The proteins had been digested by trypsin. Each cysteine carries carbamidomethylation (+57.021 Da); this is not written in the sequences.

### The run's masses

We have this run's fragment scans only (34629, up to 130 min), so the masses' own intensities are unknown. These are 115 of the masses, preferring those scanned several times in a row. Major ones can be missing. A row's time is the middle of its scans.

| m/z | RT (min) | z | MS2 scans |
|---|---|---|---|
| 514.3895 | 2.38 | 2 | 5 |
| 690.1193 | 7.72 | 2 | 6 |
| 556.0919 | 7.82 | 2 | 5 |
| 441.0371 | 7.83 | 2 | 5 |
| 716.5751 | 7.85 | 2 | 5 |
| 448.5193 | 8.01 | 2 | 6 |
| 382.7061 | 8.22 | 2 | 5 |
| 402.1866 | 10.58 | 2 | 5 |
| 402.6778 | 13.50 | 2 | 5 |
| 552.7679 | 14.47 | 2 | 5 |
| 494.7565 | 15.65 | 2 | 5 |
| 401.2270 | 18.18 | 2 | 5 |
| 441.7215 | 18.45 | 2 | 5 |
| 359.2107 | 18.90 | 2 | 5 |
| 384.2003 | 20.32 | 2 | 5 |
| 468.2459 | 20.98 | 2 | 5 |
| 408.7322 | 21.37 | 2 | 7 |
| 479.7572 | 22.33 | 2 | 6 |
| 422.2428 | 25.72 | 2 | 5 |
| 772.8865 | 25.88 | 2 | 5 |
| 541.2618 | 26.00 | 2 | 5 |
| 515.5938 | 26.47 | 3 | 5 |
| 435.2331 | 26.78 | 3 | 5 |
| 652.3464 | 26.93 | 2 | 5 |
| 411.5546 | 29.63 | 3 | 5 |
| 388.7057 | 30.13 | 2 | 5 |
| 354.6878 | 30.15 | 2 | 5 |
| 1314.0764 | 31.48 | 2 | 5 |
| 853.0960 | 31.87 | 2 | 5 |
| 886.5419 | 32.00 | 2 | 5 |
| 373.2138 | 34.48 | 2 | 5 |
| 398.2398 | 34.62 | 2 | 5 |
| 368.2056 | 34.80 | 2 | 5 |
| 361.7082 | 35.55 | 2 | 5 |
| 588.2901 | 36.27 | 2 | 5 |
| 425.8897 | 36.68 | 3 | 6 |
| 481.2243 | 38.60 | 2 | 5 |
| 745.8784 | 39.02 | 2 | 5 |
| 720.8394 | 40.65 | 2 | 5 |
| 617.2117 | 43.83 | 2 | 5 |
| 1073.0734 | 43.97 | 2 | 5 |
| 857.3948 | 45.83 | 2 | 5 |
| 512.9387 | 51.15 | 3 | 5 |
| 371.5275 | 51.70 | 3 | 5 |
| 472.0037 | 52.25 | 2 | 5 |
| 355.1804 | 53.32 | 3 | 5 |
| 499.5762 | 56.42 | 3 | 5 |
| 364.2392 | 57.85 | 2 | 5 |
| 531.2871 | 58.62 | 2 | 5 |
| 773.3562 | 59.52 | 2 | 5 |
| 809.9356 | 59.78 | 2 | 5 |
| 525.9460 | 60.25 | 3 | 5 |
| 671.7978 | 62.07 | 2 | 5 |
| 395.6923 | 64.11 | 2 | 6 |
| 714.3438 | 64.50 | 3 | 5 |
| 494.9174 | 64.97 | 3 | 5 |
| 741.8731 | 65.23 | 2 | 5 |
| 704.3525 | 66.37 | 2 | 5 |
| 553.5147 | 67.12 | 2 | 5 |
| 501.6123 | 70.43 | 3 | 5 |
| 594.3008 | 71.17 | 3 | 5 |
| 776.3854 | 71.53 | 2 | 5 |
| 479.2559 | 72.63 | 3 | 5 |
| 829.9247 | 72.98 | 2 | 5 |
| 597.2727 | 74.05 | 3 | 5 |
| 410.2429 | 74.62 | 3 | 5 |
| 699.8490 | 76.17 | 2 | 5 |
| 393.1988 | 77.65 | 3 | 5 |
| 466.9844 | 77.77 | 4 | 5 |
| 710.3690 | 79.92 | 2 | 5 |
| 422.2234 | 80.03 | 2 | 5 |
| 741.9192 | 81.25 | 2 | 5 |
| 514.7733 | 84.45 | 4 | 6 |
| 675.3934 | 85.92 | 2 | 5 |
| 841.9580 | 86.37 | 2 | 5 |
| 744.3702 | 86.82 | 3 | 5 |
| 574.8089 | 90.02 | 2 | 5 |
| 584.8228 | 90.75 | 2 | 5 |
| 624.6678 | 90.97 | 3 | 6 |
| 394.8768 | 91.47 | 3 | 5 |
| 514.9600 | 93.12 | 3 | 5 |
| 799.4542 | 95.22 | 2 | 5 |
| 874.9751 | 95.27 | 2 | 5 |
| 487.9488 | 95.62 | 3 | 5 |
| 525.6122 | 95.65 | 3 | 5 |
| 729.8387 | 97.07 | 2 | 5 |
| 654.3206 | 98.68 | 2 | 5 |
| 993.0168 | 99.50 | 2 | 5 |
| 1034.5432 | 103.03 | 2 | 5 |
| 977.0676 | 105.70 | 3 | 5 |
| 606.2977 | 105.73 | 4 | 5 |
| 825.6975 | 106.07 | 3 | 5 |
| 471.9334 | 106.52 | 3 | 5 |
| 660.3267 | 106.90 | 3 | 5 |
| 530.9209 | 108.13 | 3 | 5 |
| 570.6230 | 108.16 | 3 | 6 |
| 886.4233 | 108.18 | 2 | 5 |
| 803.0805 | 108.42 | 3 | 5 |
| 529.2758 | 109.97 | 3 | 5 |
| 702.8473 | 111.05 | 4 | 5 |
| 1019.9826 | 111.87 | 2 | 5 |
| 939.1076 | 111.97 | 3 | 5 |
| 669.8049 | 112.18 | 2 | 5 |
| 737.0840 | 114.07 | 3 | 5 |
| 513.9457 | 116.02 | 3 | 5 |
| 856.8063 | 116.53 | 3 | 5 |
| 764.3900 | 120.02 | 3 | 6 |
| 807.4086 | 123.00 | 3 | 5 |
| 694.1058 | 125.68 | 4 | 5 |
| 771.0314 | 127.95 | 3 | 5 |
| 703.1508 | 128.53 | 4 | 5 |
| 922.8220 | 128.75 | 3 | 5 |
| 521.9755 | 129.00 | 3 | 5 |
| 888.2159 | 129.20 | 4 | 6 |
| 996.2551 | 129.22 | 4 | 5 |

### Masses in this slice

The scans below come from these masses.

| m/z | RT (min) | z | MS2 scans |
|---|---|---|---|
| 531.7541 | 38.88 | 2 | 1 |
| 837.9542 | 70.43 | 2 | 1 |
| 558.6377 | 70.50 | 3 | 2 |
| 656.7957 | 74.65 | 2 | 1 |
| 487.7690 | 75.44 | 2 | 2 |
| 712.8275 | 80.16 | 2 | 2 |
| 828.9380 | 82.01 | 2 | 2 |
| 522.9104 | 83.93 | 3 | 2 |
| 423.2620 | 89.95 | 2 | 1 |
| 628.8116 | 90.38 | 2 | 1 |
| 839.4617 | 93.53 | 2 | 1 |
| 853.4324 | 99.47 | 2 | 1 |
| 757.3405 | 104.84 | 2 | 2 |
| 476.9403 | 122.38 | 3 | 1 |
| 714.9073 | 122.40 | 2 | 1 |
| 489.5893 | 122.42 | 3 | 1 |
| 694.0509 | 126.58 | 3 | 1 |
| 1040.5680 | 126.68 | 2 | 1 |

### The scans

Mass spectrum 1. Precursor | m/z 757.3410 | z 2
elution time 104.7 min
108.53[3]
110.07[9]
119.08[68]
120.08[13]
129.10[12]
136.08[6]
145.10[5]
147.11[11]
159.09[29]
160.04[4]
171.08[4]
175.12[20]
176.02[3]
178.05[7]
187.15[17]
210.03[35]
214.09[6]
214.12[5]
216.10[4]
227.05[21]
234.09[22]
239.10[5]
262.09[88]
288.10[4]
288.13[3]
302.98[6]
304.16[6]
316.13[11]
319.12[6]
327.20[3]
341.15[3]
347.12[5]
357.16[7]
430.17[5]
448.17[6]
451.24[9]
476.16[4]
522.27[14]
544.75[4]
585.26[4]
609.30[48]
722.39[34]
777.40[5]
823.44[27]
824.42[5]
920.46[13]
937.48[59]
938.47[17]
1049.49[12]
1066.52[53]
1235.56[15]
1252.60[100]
Assignments: 175.12 y(1) +R, 304.16 y(2) +E, 451.24 y(3) +F, 522.27 y(4) +A, 609.30 y(5) +S, 722.39 y(6) +L, 823.44 y(7) +T, 937.48 y(8) +N, 1066.52 y(9) +E, 1252.60 y(10) +W, 262.09 b(2) +TC, 448.17 b(3) +W, 920.46 y(8)-NH3, 1049.49 y(9)-NH3, 1235.56 y(10)-NH3, 234.09 a(2), 216.10 internal NT, 316.13 internal WE, 319.12 internal CW-CO, 347.12 internal CW, 430.17 internal WEN, 476.16 internal CWE, 120.08 imm. F, 159.09 imm. W
Peptide matches:
#1 TCWENTLSAFER, 0.99

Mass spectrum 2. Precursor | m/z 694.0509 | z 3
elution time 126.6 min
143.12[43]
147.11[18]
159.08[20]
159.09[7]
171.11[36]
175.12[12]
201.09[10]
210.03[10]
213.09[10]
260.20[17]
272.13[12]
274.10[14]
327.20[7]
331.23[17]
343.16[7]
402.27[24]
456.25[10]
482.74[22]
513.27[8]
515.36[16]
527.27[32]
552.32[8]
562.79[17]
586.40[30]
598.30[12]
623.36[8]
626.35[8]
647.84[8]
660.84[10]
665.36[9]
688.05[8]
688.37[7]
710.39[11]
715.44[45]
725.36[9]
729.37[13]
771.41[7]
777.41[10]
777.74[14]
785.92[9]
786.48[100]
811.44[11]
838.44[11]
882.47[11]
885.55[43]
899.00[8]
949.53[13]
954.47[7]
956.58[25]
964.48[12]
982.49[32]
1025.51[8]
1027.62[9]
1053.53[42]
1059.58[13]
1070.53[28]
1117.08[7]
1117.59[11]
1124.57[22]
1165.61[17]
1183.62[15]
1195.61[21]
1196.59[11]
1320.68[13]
Assignments: 147.11 y(1) +K, 260.20 y(2) +L, 331.23 y(3) +A, 402.27 y(4) +A, 515.36 y(5) +I, 586.40 y(6) +A, 715.44 y(7) +E, 786.48 y(8) +A, 885.55 y(9) +V, 956.58 y(10) +A, 1027.62 y(11) +A, 725.36 b(6), 838.44 b(7) +L, 982.49 b(9) +SG, 1053.53 b(10) +A, 1124.57 b(11) +A, 1195.61 b(12) +A, 964.48 b(9)-H2O, 688.05 precursor-H2O^3+, 201.09 internal AE, 272.13 internal AEA, 327.20 internal AIAA
Peptide matches:
#1 VPYYTTLSGAAAVAEAIAALK, 0.98
Likely co-fragmented peptide: VASADPDGYTLLLHHIGMATSATLYR, charge 4, m/z 694.10; its peaks: 171.11 b(2), 175.12 y(1), 552.32 y(4), 623.36 y(5), 710.39 y(6), 882.47 y(8), 1070.53 y(10), 1183.62 y(11), 1320.68 y(12)

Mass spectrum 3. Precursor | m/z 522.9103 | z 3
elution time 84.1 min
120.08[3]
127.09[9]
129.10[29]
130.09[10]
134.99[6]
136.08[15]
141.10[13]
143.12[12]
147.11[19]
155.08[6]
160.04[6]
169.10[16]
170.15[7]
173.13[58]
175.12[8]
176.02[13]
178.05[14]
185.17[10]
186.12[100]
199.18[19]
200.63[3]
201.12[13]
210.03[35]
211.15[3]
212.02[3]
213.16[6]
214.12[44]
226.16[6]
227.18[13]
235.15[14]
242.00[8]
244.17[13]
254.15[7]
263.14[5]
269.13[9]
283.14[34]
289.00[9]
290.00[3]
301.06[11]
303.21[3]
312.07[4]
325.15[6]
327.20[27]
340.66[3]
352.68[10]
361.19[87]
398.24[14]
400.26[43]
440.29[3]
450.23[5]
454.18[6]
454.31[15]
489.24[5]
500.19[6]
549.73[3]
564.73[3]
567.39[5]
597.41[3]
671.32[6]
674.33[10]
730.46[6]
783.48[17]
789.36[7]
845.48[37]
Assignments: -
Peptide matches: no confident match

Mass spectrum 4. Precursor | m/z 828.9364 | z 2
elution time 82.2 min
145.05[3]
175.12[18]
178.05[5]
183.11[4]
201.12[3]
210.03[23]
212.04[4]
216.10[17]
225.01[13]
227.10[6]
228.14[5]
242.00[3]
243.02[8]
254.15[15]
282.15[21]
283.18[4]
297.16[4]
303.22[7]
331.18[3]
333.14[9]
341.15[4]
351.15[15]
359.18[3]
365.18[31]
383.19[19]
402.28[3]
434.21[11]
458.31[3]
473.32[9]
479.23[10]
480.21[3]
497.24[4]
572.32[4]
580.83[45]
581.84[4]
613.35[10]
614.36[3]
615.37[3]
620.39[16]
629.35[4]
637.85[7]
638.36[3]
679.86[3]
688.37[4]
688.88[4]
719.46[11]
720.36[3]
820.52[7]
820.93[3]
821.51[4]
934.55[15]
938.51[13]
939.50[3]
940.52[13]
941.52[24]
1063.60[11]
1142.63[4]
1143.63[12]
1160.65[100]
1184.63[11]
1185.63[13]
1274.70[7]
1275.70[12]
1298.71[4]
Assignments: 175.12 y(1) +R, 303.22 y(2) +K, 402.28 y(3) +V, 473.32 y(4) +A, 620.39 y(5) +F, 719.46 y(6) +V, 934.55 y(8) +NT, 1063.60 y(9) +E, 1160.65 y(10) +P, 580.83 y(10)^2+, 1274.70 y(11) +N, 637.85 y(11)^2+, 688.37 y(12)^2+ +T, 282.15 b(3) +(pyro)-QAV, 383.19 b(4) +T, 497.24 b(5) +N, 1142.63 y(10)-H2O, 1143.63 y(10)-NH3, 572.32 y(10)-NH3^2+, 679.86 y(12)-NH3^2+, 365.18 b(4)-H2O, 479.23 b(5)-H2O, 480.21 b(5)-NH3, 254.15 a(3), 183.11 internal VT-H2O, 201.12 internal VT, 216.10 internal TN, 227.10 internal PE, 341.15 internal NPE
Peptide matches:
#1 (pyro)-QAVTNPENTVFAVKR, 0.99

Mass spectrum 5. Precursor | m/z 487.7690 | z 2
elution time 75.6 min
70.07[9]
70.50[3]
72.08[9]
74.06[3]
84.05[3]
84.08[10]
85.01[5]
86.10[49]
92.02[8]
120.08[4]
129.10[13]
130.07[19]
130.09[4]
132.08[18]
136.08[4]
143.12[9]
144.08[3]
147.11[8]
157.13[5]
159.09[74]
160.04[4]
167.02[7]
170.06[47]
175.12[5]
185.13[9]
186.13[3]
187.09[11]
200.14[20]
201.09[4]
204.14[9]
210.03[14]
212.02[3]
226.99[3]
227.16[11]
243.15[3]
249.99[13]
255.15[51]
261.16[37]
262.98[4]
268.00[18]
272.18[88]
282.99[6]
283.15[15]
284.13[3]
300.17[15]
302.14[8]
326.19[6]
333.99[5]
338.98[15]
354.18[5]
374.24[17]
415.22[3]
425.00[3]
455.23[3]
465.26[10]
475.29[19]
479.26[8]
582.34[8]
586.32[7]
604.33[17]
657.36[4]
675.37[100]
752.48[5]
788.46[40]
Assignments: 147.11 y(1) +K, 204.14 y(2) +G, 261.16 y(3) +G, 374.24 y(4) +L, 475.29 y(5) +T, 604.33 y(6) +E, 675.37 y(7) +A, 788.46 y(8) +L, 300.17 b(2) +WL, 129.10 y(1)-H2O, 130.09 y(1)-NH3, 186.13 y(2)-H2O, 586.32 y(6)-H2O, 657.36 y(7)-H2O, 272.18 a(2), 479.26 precursor-NH3^2+, 157.13 internal LA-CO, 185.13 internal LA, 201.09 internal AE, 284.13 internal AET-H2O, 302.14 internal AET, 415.22 internal LAET, 74.06 imm. T, 84.05 imm. E-H2O, 84.08 imm. K-NH3, 86.10 imm. L/I, 159.09 imm. W
Peptide matches:
#1 WLAETLGGK, 0.99

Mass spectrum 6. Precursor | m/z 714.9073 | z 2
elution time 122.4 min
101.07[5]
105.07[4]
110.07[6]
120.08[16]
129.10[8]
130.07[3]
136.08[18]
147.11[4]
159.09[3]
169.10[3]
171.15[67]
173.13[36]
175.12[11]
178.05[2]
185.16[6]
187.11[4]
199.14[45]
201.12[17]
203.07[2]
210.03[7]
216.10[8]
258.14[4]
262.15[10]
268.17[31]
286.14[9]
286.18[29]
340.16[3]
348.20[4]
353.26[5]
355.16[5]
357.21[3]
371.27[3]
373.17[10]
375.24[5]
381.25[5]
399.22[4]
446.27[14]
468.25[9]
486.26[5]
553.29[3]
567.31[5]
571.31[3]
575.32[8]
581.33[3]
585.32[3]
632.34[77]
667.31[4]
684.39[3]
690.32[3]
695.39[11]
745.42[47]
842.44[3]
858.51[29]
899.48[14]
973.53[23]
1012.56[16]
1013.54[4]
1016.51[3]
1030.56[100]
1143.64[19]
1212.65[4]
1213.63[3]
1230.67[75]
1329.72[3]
Assignments: 175.12 y(1) +R, 262.15 y(2) +S, 375.24 y(3) +I, 446.27 y(4) +A, 575.32 y(5) +E, 632.34 y(6) +G, 745.42 y(7) +I, 858.51 y(8) +L, 973.53 y(9) +D, 1030.56 y(10) +G, 1143.64 y(11) +I, 1230.67 y(12) +S, 199.14 b(2) +VV, 286.18 b(3) +S, 571.31 b(6) +IGD, 684.39 b(7) +L, 1212.65 y(12)-H2O, 268.17 b(3)-H2O, 381.25 b(4)-H2O, 171.15 a(2), 169.10 internal VS-H2O, 173.13 internal SI-CO, 187.11 internal VS, 201.12 internal SI, 258.14 internal SIG, 286.14 internal IGD, 357.21 internal VSIG, 373.17 internal SIGD
Peptide matches:
#1 VVSIGDLIGEAISR, 0.99

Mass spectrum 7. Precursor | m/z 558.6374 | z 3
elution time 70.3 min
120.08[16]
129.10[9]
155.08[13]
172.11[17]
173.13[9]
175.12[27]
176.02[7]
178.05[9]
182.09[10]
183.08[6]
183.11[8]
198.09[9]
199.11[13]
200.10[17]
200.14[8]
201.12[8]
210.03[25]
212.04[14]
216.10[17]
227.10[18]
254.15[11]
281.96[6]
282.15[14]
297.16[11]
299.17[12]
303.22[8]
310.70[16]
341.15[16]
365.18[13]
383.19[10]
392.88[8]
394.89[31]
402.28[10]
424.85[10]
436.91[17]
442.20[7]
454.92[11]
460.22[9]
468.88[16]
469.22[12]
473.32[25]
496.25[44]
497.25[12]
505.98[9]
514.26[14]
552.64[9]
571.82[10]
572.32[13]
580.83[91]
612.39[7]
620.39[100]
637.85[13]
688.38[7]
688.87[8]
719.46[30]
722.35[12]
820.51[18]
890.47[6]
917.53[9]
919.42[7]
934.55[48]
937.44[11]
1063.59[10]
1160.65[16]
Relative to scan 4, this peptide measures about 17.03 Da heavier. Recurring here: that scan's y(5), y(6), y(8), y(9), y(10), y(10)^2+, y(11)^2+ and y(12)^2+. Moved by the same mass: scan 4's b(3) to 299.17, b(5) to 514.26.
Assignments: 175.12 y(1) +R, 303.22 y(2) +K, 402.28 y(3) +V, 473.32 y(4) +A, 620.39 y(5) +F, 310.70 y(5)^2+, 719.46 y(6) +V, 820.51 y(7) +T, 934.55 y(8) +N, 1063.59 y(9) +E, 1160.65 y(10) +P, 580.83 y(10)^2+, 637.85 y(11)^2+ +N, 688.38 y(12)^2+ +T, 200.10 b(2) +QA, 299.17 b(3) +V, 514.26 b(5) +TN, 917.53 y(8)-NH3, 571.82 y(10)-H2O^2+, 572.32 y(10)-NH3^2+, 182.09 b(2)-H2O, 183.08 b(2)-NH3, 282.15 b(3)-NH3, 383.19 b(4)-NH3, 496.25 b(5)-H2O, 722.35 b(7)-H2O, 937.44 b(9)-H2O, 172.11 a(2), 552.64 precursor-H2O^3+, 173.13 internal VT-CO, 183.11 internal VT-H2O, 198.09 internal TN-H2O, 199.11 internal PE-CO, 201.12 internal VT, 216.10 internal TN, 227.10 internal PE, 341.15 internal NPE, 442.20 internal TNPE, 120.08 imm. F, 688.87 y(12)^2+ isotope
Peptide matches:
#1 QAVTNPENTVFAVKR, 0.99

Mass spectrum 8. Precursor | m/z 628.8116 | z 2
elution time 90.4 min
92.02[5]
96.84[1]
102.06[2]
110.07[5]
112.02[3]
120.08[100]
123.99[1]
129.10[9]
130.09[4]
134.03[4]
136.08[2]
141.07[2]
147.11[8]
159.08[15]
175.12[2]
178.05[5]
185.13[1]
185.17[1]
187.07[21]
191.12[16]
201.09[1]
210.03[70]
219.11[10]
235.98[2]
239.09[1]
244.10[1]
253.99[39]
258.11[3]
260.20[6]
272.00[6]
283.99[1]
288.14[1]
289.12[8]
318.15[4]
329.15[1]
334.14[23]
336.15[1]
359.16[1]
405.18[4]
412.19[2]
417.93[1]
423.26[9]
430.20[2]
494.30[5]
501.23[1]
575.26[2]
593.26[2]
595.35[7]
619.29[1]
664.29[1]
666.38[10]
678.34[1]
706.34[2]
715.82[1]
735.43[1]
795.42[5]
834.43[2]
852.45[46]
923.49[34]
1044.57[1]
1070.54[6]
Assignments: 147.11 y(1) +K, 260.20 y(2) +L, 423.26 y(3) +Y, 494.30 y(4) +A, 595.35 y(5) +T, 666.38 y(6) +A, 795.42 y(7) +E, 852.45 y(8) +G, 923.49 y(9) +A, 1070.54 y(10) +F, 187.07 b(2) +DA, 334.14 b(3) +F, 405.18 b(4) +A, 129.10 y(1)-H2O, 130.09 y(1)-NH3, 834.43 y(8)-H2O, 159.08 a(2), 191.12 internal AF-CO, 201.09 internal EA, 219.11 internal AF, 258.11 internal AGE, 318.15 internal TAY-H2O, 336.15 internal TAY, 359.16 internal GEAT, 102.06 imm. E, 120.08 imm. F, 136.08 imm. Y
Peptide matches:
#1 DAFAGEATAYLK, 0.99

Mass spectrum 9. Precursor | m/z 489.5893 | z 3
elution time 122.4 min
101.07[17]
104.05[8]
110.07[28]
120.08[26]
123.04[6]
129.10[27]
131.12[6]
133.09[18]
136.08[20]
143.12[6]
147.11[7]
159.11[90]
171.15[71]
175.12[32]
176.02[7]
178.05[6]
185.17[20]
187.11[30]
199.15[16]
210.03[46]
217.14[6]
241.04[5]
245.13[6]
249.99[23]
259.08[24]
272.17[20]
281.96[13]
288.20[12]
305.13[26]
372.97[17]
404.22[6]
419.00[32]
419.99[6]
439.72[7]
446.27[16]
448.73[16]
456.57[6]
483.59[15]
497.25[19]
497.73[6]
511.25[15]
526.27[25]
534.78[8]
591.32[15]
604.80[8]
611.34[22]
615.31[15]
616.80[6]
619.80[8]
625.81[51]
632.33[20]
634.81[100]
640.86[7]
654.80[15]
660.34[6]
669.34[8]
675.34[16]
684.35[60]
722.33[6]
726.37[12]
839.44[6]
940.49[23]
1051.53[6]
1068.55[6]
Assignments: 175.12 y(1) +R, 446.27 y(4) +AIS, 632.33 y(6) +GE, 634.81 y(12)^2+, 684.35 y(13)^2+ +V, 456.57 y(13)^3+, 199.15 b(2) +VV, 722.33 b(7), 245.13 y(2)-NH3, 615.31 y(6)-NH3, 497.73 y(9)-NH3^2+, 625.81 y(12)-H2O^2+, 675.34 y(13)-H2O^2+, 171.15 a(2), 483.59 precursor-H2O^3+
Peptide matches:
#1 VVSIGDLIGEAISR, carrying a calcium ion in place of two protons (+37.947 Da) at an undetermined site, 0.40
#2 anything else, 0.60

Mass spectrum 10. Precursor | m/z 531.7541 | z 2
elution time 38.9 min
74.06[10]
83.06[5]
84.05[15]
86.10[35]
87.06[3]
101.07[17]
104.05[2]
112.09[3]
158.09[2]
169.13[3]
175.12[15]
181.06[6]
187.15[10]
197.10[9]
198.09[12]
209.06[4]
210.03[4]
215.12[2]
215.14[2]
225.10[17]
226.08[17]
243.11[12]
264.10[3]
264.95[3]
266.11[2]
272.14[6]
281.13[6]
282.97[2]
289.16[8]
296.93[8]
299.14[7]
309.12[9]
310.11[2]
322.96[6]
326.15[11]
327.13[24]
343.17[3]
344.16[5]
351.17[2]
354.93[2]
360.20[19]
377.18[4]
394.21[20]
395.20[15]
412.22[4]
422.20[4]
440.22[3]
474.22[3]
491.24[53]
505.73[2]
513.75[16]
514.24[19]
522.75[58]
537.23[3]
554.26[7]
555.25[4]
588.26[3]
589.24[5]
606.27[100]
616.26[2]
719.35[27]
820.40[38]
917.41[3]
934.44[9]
Assignments: 175.12 y(1) +R, 289.16 y(2) +N, 360.20 y(3) +A, 491.24 y(4) +M, 606.27 y(5) +D, 719.35 y(6) +I, 820.40 y(7) +T, 934.44 y(8) +N, 243.11 b(2) +QN, 344.16 b(3) +T, 158.09 y(1)-NH3, 272.14 y(2)-NH3, 343.17 y(3)-NH3, 474.22 y(4)-NH3, 588.26 y(5)-H2O, 589.24 y(5)-NH3, 225.10 b(2)-H2O, 226.08 b(2)-NH3, 326.15 b(3)-H2O, 327.13 b(3)-NH3, 440.22 b(4)-NH3, 554.26 b(5)-H2O, 555.25 b(5)-NH3, 101.07 a(1), 215.12 a(2), 522.75 precursor-H2O^2+, 187.15 internal TI-CO, 215.14 internal TI, 74.06 imm. T, 84.05 imm. Q-NH3, 86.10 imm. L/I, 87.06 imm. N, 104.05 imm. M, 112.09 imm. R-NH3
Peptide matches:
#1 QNTIDMANR, 0.99

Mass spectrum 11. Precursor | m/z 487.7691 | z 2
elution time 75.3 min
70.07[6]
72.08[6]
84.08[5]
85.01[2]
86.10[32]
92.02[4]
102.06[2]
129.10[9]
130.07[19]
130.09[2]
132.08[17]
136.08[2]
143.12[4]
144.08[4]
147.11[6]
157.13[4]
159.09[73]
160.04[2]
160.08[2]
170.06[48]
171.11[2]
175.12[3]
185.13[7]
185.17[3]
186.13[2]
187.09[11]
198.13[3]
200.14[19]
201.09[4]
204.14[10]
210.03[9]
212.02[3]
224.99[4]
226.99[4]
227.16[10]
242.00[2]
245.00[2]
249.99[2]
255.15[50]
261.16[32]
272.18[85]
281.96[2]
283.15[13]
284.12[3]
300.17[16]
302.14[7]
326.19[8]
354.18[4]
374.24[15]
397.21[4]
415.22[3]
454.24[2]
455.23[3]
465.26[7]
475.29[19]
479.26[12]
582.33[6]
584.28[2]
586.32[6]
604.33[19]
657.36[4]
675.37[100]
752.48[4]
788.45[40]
Same precursor as scan 5 and at about the same time. The peaks in common include that scan's y(1), y(2), y(3), y(4), y(5), y(6), y(7) and y(8).
Assignments: 147.11 y(1) +K, 204.14 y(2) +G, 261.16 y(3) +G, 374.24 y(4) +L, 475.29 y(5) +T, 604.33 y(6) +E, 675.37 y(7) +A, 788.45 y(8) +L, 300.17 b(2) +WL, 129.10 y(1)-H2O, 130.09 y(1)-NH3, 186.13 y(2)-H2O, 586.32 y(6)-H2O, 657.36 y(7)-H2O, 272.18 a(2), 479.26 precursor-NH3^2+, 143.12 internal LG-CO, 157.13 internal LA-CO, 171.11 internal LG, 185.13 internal LA, 201.09 internal AE, 284.12 internal AET-H2O, 302.14 internal AET, 415.22 internal LAET, 84.08 imm. K-NH3, 86.10 imm. L/I, 102.06 imm. E, 159.09 imm. W
Peptide matches:
#1 WLAETLGGK, 0.99

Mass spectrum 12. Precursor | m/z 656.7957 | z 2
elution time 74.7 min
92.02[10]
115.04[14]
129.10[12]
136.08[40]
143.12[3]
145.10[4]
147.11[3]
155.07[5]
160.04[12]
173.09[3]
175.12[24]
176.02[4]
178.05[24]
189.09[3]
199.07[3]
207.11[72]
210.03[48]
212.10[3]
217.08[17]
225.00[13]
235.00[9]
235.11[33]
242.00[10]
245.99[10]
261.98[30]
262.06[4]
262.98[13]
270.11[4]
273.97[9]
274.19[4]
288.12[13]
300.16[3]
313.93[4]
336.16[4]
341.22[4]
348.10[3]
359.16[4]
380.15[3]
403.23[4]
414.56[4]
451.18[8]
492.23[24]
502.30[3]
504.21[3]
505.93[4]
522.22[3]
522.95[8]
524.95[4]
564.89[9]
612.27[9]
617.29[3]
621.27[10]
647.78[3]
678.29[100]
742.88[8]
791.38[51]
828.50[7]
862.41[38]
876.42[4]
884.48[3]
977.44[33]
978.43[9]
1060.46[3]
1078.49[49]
Assignments: 175.12 y(1) +R, 492.23 y(4) +GME, 621.27 y(5) +E, 678.29 y(6) +G, 791.38 y(7) +L, 862.41 y(8) +A, 977.44 y(9) +D, 1078.49 y(10) +T, 235.11 b(2) +AY, 336.16 b(3) +T, 451.18 b(4) +D, 522.22 b(5) +A, 612.27 y(11)-H2O^2+, 504.21 b(5)-H2O, 617.29 b(6)-H2O, 207.11 a(2), 189.09 internal TD-CO, 199.07 internal TD-H2O, 217.08 internal TD, 270.11 internal TDA-H2O, 288.12 internal TDA, 300.16 internal DAL, 380.15 internal YTD, 136.08 imm. Y
Peptide matches:
#1 AYTDALGEGMER, 0.99

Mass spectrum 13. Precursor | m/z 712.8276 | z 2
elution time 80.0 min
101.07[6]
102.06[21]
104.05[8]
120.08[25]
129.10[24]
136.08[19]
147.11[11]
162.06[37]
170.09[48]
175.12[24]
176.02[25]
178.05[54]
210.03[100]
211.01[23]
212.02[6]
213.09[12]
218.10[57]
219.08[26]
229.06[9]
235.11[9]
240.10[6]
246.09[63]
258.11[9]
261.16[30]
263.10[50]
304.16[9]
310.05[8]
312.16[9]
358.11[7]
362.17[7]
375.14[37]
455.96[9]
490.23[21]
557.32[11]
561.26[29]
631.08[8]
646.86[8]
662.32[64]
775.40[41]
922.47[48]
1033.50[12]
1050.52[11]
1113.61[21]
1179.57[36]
Assignments: 147.11 y(1) +K, 261.16 y(2) +N, 490.23 y(4) +ND, 561.26 y(5) +A, 662.32 y(6) +T, 775.40 y(7) +L, 922.47 y(8) +F, 1050.52 y(9) +Q, 1179.57 y(10) +E, 246.09 b(2) +NM, 375.14 b(3) +E, 129.10 y(1)-H2O, 1033.50 y(9)-NH3, 229.06 b(2)-NH3, 358.11 b(3)-NH3, 218.10 a(2), 240.10 internal EQ-H2O, 258.11 internal EQ, 101.07 imm. Q, 102.06 imm. E, 104.05 imm. M, 120.08 imm. F
Peptide matches:
#1 NMEQFLTANDNK, 0.99

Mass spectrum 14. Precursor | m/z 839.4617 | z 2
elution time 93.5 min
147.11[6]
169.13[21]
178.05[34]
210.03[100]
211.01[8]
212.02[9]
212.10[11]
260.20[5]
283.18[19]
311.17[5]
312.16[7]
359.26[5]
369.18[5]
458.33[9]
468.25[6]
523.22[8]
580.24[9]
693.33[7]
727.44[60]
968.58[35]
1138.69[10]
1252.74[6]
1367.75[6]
Assignments: 147.11 y(1) +K, 260.20 y(2) +I, 359.26 y(3) +V, 458.33 y(4) +V, 727.44 y(7) +PGD, 968.58 y(9) +IQ, 1138.69 y(11) +GI, 1252.74 y(12) +N, 1367.75 y(13) +D, 212.10 b(3) +GGP, 311.17 b(4) +V, 523.22 b(6)-NH3, 580.24 b(7)-NH3, 283.18 a(4), 312.16 internal PVD, 369.18 internal GPVD
Peptide matches:
#1 GGPVDNGIIQPGDVVIK, 0.99

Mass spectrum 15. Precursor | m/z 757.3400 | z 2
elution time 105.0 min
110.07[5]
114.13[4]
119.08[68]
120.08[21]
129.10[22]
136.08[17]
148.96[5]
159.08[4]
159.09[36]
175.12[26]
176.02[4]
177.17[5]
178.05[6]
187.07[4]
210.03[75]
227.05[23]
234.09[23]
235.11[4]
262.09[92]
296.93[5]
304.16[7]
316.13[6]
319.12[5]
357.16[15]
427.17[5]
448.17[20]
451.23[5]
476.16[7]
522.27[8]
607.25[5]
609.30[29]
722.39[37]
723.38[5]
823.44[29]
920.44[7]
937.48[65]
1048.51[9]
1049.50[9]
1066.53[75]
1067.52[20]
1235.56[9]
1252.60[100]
The same precursor as scan 1 and at about the same time. Shared peaks include that scan's y(3), y(4), y(5), y(6), y(7), y(8), y(9) and y(10).
Assignments: 175.12 y(1) +R, 304.16 y(2) +E, 451.23 y(3) +F, 522.27 y(4) +A, 609.30 y(5) +S, 722.39 y(6) +L, 823.44 y(7) +T, 937.48 y(8) +N, 1066.53 y(9) +E, 1252.60 y(10) +W, 262.09 b(2) +TC, 448.17 b(3) +W, 1048.51 y(9)-H2O, 1049.50 y(9)-NH3, 234.09 a(2), 316.13 internal WE, 476.16 internal CWE, 120.08 imm. F, 159.09 imm. W
Peptide matches:
#1 TCWENTLSAFER, 0.99

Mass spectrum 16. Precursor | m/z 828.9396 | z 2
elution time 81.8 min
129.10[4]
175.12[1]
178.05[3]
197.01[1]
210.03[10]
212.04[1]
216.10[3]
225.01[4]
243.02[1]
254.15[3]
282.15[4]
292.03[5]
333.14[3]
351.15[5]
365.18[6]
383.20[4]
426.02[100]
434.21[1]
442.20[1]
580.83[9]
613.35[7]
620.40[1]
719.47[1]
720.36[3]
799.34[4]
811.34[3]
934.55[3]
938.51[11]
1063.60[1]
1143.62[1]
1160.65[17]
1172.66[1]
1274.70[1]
Same precursor as scan 4 and at about the same time. Recurring here: scan 4's y(1), y(5), y(6), y(8), y(9), y(10), y(10)^2+ and y(11).
Assignments: 175.12 y(1) +R, 620.40 y(5), 719.47 y(6) +V, 934.55 y(8) +NT, 1063.60 y(9) +E, 1160.65 y(10) +P, 580.83 y(10)^2+, 1274.70 y(11) +N, 282.15 b(3) +(pyro)-QAV, 383.20 b(4) +T, 1143.62 y(10)-NH3, 365.18 b(4)-H2O, 254.15 a(3), 442.20 internal TNPE
Peptide matches:
#1 (pyro)-QAVTNPENTVFAVKR, 0.99

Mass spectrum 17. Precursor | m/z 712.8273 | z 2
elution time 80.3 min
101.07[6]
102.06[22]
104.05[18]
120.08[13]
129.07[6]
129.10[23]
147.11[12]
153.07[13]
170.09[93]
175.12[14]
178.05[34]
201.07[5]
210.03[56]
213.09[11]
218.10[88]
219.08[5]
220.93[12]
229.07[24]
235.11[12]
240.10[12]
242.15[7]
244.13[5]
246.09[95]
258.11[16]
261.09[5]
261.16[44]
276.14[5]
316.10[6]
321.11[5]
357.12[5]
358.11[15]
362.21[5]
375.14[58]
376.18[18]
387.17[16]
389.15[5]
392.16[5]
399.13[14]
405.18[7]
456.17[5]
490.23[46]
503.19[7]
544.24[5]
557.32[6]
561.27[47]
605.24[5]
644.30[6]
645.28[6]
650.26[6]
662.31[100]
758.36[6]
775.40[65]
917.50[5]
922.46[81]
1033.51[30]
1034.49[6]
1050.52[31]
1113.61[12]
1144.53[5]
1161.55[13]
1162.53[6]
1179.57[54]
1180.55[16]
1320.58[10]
The same precursor as scan 13 and at about the same time. Recurring here: that scan's y(2), y(4), y(5), y(6), y(7), y(8), y(9) and y(10).
Assignments: 147.11 y(1) +K, 261.16 y(2) +N, 376.18 y(3) +D, 490.23 y(4) +N, 561.27 y(5) +A, 662.31 y(6) +T, 775.40 y(7) +L, 922.46 y(8) +F, 1050.52 y(9) +Q, 1179.57 y(10) +E, 246.09 b(2) +NM, 375.14 b(3) +E, 503.19 b(4) +Q, 650.26 b(5) +F, 129.10 y(1)-H2O, 244.13 y(2)-NH3, 544.24 y(5)-NH3, 644.30 y(6)-H2O, 645.28 y(6)-NH3, 1033.51 y(9)-NH3, 1162.53 y(10)-NH3, 229.07 b(2)-NH3, 357.12 b(3)-H2O, 358.11 b(3)-NH3, 218.10 a(2), 240.10 internal EQ-H2O, 258.11 internal EQ, 261.09 internal ME, 276.14 internal QF, 362.21 internal FLT, 387.17 internal EQF-H2O, 389.15 internal MEQ, 405.18 internal EQF, 101.07 imm. Q, 102.06 imm. E, 104.05 imm. M, 120.08 imm. F
Peptide matches:
#1 NMEQFLTANDNK, 0.99

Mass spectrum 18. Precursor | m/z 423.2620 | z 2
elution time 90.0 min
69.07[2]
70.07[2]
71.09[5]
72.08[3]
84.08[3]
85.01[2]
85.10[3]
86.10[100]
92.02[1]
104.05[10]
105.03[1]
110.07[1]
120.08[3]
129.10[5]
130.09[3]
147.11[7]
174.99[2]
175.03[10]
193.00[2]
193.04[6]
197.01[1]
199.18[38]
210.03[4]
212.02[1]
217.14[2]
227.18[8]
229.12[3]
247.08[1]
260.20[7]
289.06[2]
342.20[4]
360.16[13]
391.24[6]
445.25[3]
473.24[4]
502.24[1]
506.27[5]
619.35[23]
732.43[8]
Assignments: 147.11 y(1) +K, 260.20 y(2) +I, 391.24 y(3) +M, 506.27 y(4) +D, 619.35 y(5) +L, 732.43 y(6) +I, 227.18 b(2) +II, 129.10 y(1)-H2O, 130.09 y(1)-NH3, 199.18 a(2), 229.12 internal LD, 247.08 internal DM, 342.20 internal ILD, 360.16 internal LDM, 473.24 internal ILDM, 84.08 imm. K-NH3, 86.10 imm. L/I, 104.05 imm. M
Peptide matches:
#1 IILDMIK, 0.90

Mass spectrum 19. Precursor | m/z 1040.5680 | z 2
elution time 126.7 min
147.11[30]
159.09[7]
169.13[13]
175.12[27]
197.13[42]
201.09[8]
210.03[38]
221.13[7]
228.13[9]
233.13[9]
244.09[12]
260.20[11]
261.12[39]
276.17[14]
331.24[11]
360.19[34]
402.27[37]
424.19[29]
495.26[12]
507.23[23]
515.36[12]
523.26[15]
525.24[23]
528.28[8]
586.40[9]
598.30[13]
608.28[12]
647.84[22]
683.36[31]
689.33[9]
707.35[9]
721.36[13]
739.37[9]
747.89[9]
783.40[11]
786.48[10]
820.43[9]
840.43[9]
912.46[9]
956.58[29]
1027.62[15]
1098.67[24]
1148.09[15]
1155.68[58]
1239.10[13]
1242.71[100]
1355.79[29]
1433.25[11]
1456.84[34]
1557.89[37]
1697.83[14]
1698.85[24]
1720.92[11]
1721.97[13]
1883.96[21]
The same neutral mass as scan 2, at another charge and at about the same time. Shared peaks include scan 2's y(2), y(3), y(4), y(5), y(6), y(8), y(10) and y(11).
Assignments: 147.11 y(1) +K, 260.20 y(2) +L, 331.24 y(3) +A, 402.27 y(4) +A, 515.36 y(5) +I, 586.40 y(6) +A, 786.48 y(8) +AE, 956.58 y(10) +AV, 1027.62 y(11) +A, 1098.67 y(12) +A, 1155.68 y(13) +G, 1242.71 y(14) +S, 1355.79 y(15) +L, 1456.84 y(16) +T, 1557.89 y(17) +T, 197.13 b(2) +VP, 360.19 b(3) +Y, 523.26 b(4) +Y, 707.35 b(6)-H2O, 820.43 b(7)-H2O, 169.13 a(2), 495.26 a(4), 201.09 internal AE, 233.13 internal PY-CO, 261.12 internal PY, 424.19 internal PYY, 525.24 internal PYYT, 739.37 internal PYYTTL
Peptide matches:
#1 VPYYTTLSGAAAVAEAIAALK, 0.99

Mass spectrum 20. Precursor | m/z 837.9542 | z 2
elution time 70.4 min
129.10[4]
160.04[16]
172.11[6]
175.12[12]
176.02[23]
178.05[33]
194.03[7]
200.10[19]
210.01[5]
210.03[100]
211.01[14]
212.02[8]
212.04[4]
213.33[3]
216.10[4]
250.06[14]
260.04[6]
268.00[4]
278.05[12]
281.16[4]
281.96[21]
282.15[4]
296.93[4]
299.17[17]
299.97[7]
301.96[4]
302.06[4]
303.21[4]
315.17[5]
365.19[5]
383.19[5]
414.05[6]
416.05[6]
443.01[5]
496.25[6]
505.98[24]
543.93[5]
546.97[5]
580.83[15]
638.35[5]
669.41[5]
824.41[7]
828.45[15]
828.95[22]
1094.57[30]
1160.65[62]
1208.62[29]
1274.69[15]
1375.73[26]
Assignments: 175.12 y(1) +R, 303.21 y(2) +K, 1160.65 y(10), 580.83 y(10)^2+, 1274.69 y(11) +N, 1375.73 y(12) +T, 200.10 b(2) +QA, 299.17 b(3) +V, 281.16 b(3)-H2O, 282.15 b(3)-NH3, 383.19 b(4)-NH3, 496.25 b(5)-H2O, 172.11 a(2), 828.45 precursor-H2O^2+, 828.95 precursor-NH3^2+, 315.17 internal VTN
Peptide matches:
#1 QAVTNPENTVFAVKR picked at isotope +1, 0.90

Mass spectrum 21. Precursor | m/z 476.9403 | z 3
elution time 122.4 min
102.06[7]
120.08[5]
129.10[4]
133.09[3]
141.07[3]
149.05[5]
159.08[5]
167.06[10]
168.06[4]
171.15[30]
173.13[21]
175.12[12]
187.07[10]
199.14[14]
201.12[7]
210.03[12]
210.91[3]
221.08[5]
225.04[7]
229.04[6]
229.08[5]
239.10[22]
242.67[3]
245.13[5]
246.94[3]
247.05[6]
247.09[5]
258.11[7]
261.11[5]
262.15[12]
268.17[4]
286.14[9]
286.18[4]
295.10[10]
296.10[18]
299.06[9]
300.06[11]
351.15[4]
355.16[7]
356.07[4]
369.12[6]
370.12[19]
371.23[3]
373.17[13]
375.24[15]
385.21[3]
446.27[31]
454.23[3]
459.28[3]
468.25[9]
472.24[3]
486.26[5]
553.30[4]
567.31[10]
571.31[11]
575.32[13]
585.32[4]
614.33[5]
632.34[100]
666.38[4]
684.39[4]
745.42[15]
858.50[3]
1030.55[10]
The same neutral mass as scan 6, at another charge and at about the same time. The peaks in common include scan 6's y(2), y(3), y(4), y(5), y(6), y(7), y(8) and y(10).
Assignments: 175.12 y(1) +R, 262.15 y(2) +S, 375.24 y(3) +I, 446.27 y(4) +A, 575.32 y(5) +E, 632.34 y(6) +G, 745.42 y(7) +I, 858.50 y(8) +L, 1030.55 y(10) +GD, 199.14 b(2) +VV, 286.18 b(3) +S, 571.31 b(6) +IGD, 684.39 b(7) +L, 245.13 y(2)-NH3, 614.33 y(6)-H2O, 268.17 b(3)-H2O, 553.30 b(6)-H2O, 666.38 b(7)-H2O, 171.15 a(2), 159.08 internal GE-CO, 173.13 internal SI-CO, 187.07 internal GE, 201.12 internal SI, 258.11 internal GEA, 286.14 internal IGD, 373.17 internal SIGD, 102.06 imm. E
Peptide matches:
#1 VVSIGDLIGEAISR, 0.99

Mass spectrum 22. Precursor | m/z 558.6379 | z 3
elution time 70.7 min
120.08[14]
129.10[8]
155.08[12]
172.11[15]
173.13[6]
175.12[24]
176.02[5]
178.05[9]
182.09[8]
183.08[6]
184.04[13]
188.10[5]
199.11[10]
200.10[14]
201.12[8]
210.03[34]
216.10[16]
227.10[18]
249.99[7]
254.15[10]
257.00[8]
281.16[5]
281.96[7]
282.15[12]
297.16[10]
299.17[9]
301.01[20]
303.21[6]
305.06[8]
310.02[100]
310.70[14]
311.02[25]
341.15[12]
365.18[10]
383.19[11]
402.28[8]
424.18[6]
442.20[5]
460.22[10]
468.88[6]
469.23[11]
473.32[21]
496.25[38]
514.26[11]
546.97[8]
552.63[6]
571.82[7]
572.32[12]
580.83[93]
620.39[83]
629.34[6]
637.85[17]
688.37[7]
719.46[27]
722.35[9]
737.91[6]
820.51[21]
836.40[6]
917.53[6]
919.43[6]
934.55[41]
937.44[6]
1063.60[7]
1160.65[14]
The same precursor as scan 7 and at about the same time. Recurring here: scan 7's y(6), y(7), y(8), y(9), y(10), y(10)^2+, y(11)^2+ and y(12)^2+.
Assignments: 175.12 y(1) +R, 303.21 y(2) +K, 402.28 y(3) +V, 473.32 y(4) +A, 620.39 y(5) +F, 310.70 y(5)^2+, 719.46 y(6) +V, 820.51 y(7) +T, 934.55 y(8) +N, 1063.60 y(9) +E, 1160.65 y(10) +P, 580.83 y(10)^2+, 637.85 y(11)^2+ +N, 688.37 y(12)^2+ +T, 737.91 y(13)^2+ +V, 200.10 b(2) +QA, 299.17 b(3) +V, 514.26 b(5) +TN, 917.53 y(8)-NH3, 571.82 y(10)-H2O^2+, 572.32 y(10)-NH3^2+, 629.34 y(11)-NH3^2+, 182.09 b(2)-H2O, 183.08 b(2)-NH3, 281.16 b(3)-H2O, 282.15 b(3)-NH3, 383.19 b(4)-NH3, 496.25 b(5)-H2O, 722.35 b(7)-H2O, 836.40 b(8)-H2O, 937.44 b(9)-H2O, 172.11 a(2), 552.63 precursor-H2O^3+, 173.13 internal VT-CO, 188.10 internal TN-CO, 199.11 internal PE-CO, 201.12 internal VT, 216.10 internal TN, 227.10 internal PE, 341.15 internal NPE, 442.20 internal TNPE, 120.08 imm. F
Peptide matches:
#1 QAVTNPENTVFAVKR, 0.99

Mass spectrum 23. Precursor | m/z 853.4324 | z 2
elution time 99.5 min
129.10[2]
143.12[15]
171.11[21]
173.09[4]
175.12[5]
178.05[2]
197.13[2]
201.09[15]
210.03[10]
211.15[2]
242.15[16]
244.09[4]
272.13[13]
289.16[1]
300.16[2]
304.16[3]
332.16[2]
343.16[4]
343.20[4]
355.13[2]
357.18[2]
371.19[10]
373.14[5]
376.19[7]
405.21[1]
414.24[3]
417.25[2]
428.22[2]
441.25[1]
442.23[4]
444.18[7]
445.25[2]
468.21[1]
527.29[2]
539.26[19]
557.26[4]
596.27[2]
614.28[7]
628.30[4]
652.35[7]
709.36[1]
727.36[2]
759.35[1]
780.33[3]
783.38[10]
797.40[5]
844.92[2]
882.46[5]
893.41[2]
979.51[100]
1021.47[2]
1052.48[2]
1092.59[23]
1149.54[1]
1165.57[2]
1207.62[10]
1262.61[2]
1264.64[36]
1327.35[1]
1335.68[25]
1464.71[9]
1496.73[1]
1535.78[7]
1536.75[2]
Assignments: 175.12 y(1) +R, 289.16 y(2) +N, 376.19 y(3) +S, 539.26 y(4) +Y, 652.35 y(5) +I, 783.38 y(6) +M, 882.46 y(7) +V, 979.51 y(8) +P, 1092.59 y(9) +L, 1207.62 y(10) +D, 1264.64 y(11) +G, 1335.68 y(12) +A, 1464.71 y(13) +E, 171.11 b(2) +AV, 242.15 b(3) +A, 371.19 b(4) +E, 442.23 b(5) +A, 614.28 b(7) +GD, 727.36 b(8) +L, 596.27 b(7)-H2O, 709.36 b(8)-H2O, 143.12 a(2), 343.20 a(4), 414.24 a(5), 844.92 precursor-NH3^2+, 173.09 internal AE-CO, 197.13 internal PV, 201.09 internal AE, 211.15 internal LP, 244.09 internal AGD, 272.13 internal AEA, 300.16 internal VAE, 357.18 internal AGDL, 373.14 internal EAGD, 441.25 internal LPVM
Peptide matches:
#1 AVAEAGDLPVMIYSNR, 0.99

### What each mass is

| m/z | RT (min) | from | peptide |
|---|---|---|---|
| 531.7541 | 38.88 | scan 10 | QNTIDMANR |
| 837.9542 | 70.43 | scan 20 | QAVTNPENTVFAVKR picked at isotope +1 |
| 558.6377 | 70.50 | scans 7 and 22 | QAVTNPENTVFAVKR |
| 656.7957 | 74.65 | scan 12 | AYTDALGEGMER |
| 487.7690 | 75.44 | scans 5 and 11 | WLAETLGGK |
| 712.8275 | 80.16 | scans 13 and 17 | NMEQFLTANDNK |
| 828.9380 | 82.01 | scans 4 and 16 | (pyro)-QAVTNPENTVFAVKR |
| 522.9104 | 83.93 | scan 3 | unknown |
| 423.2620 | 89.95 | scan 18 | IILDMIK |
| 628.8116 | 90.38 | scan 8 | DAFAGEATAYLK |
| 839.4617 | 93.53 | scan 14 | GGPVDNGIIQPGDVVIK |
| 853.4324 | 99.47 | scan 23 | AVAEAGDLPVMIYSNR |
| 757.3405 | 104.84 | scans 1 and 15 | TCWENTLSAFER |
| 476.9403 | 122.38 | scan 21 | VVSIGDLIGEAISR |
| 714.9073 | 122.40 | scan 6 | VVSIGDLIGEAISR |
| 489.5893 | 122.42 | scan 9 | VVSIGDLIGEAISR with a calcium ion in place of two protons (+37.947 Da) (unlocalised) (only a guess) |
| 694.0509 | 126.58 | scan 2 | VPYYTTLSGAAAVAEAIAALK |
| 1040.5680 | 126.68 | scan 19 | VPYYTTLSGAAAVAEAIAALK |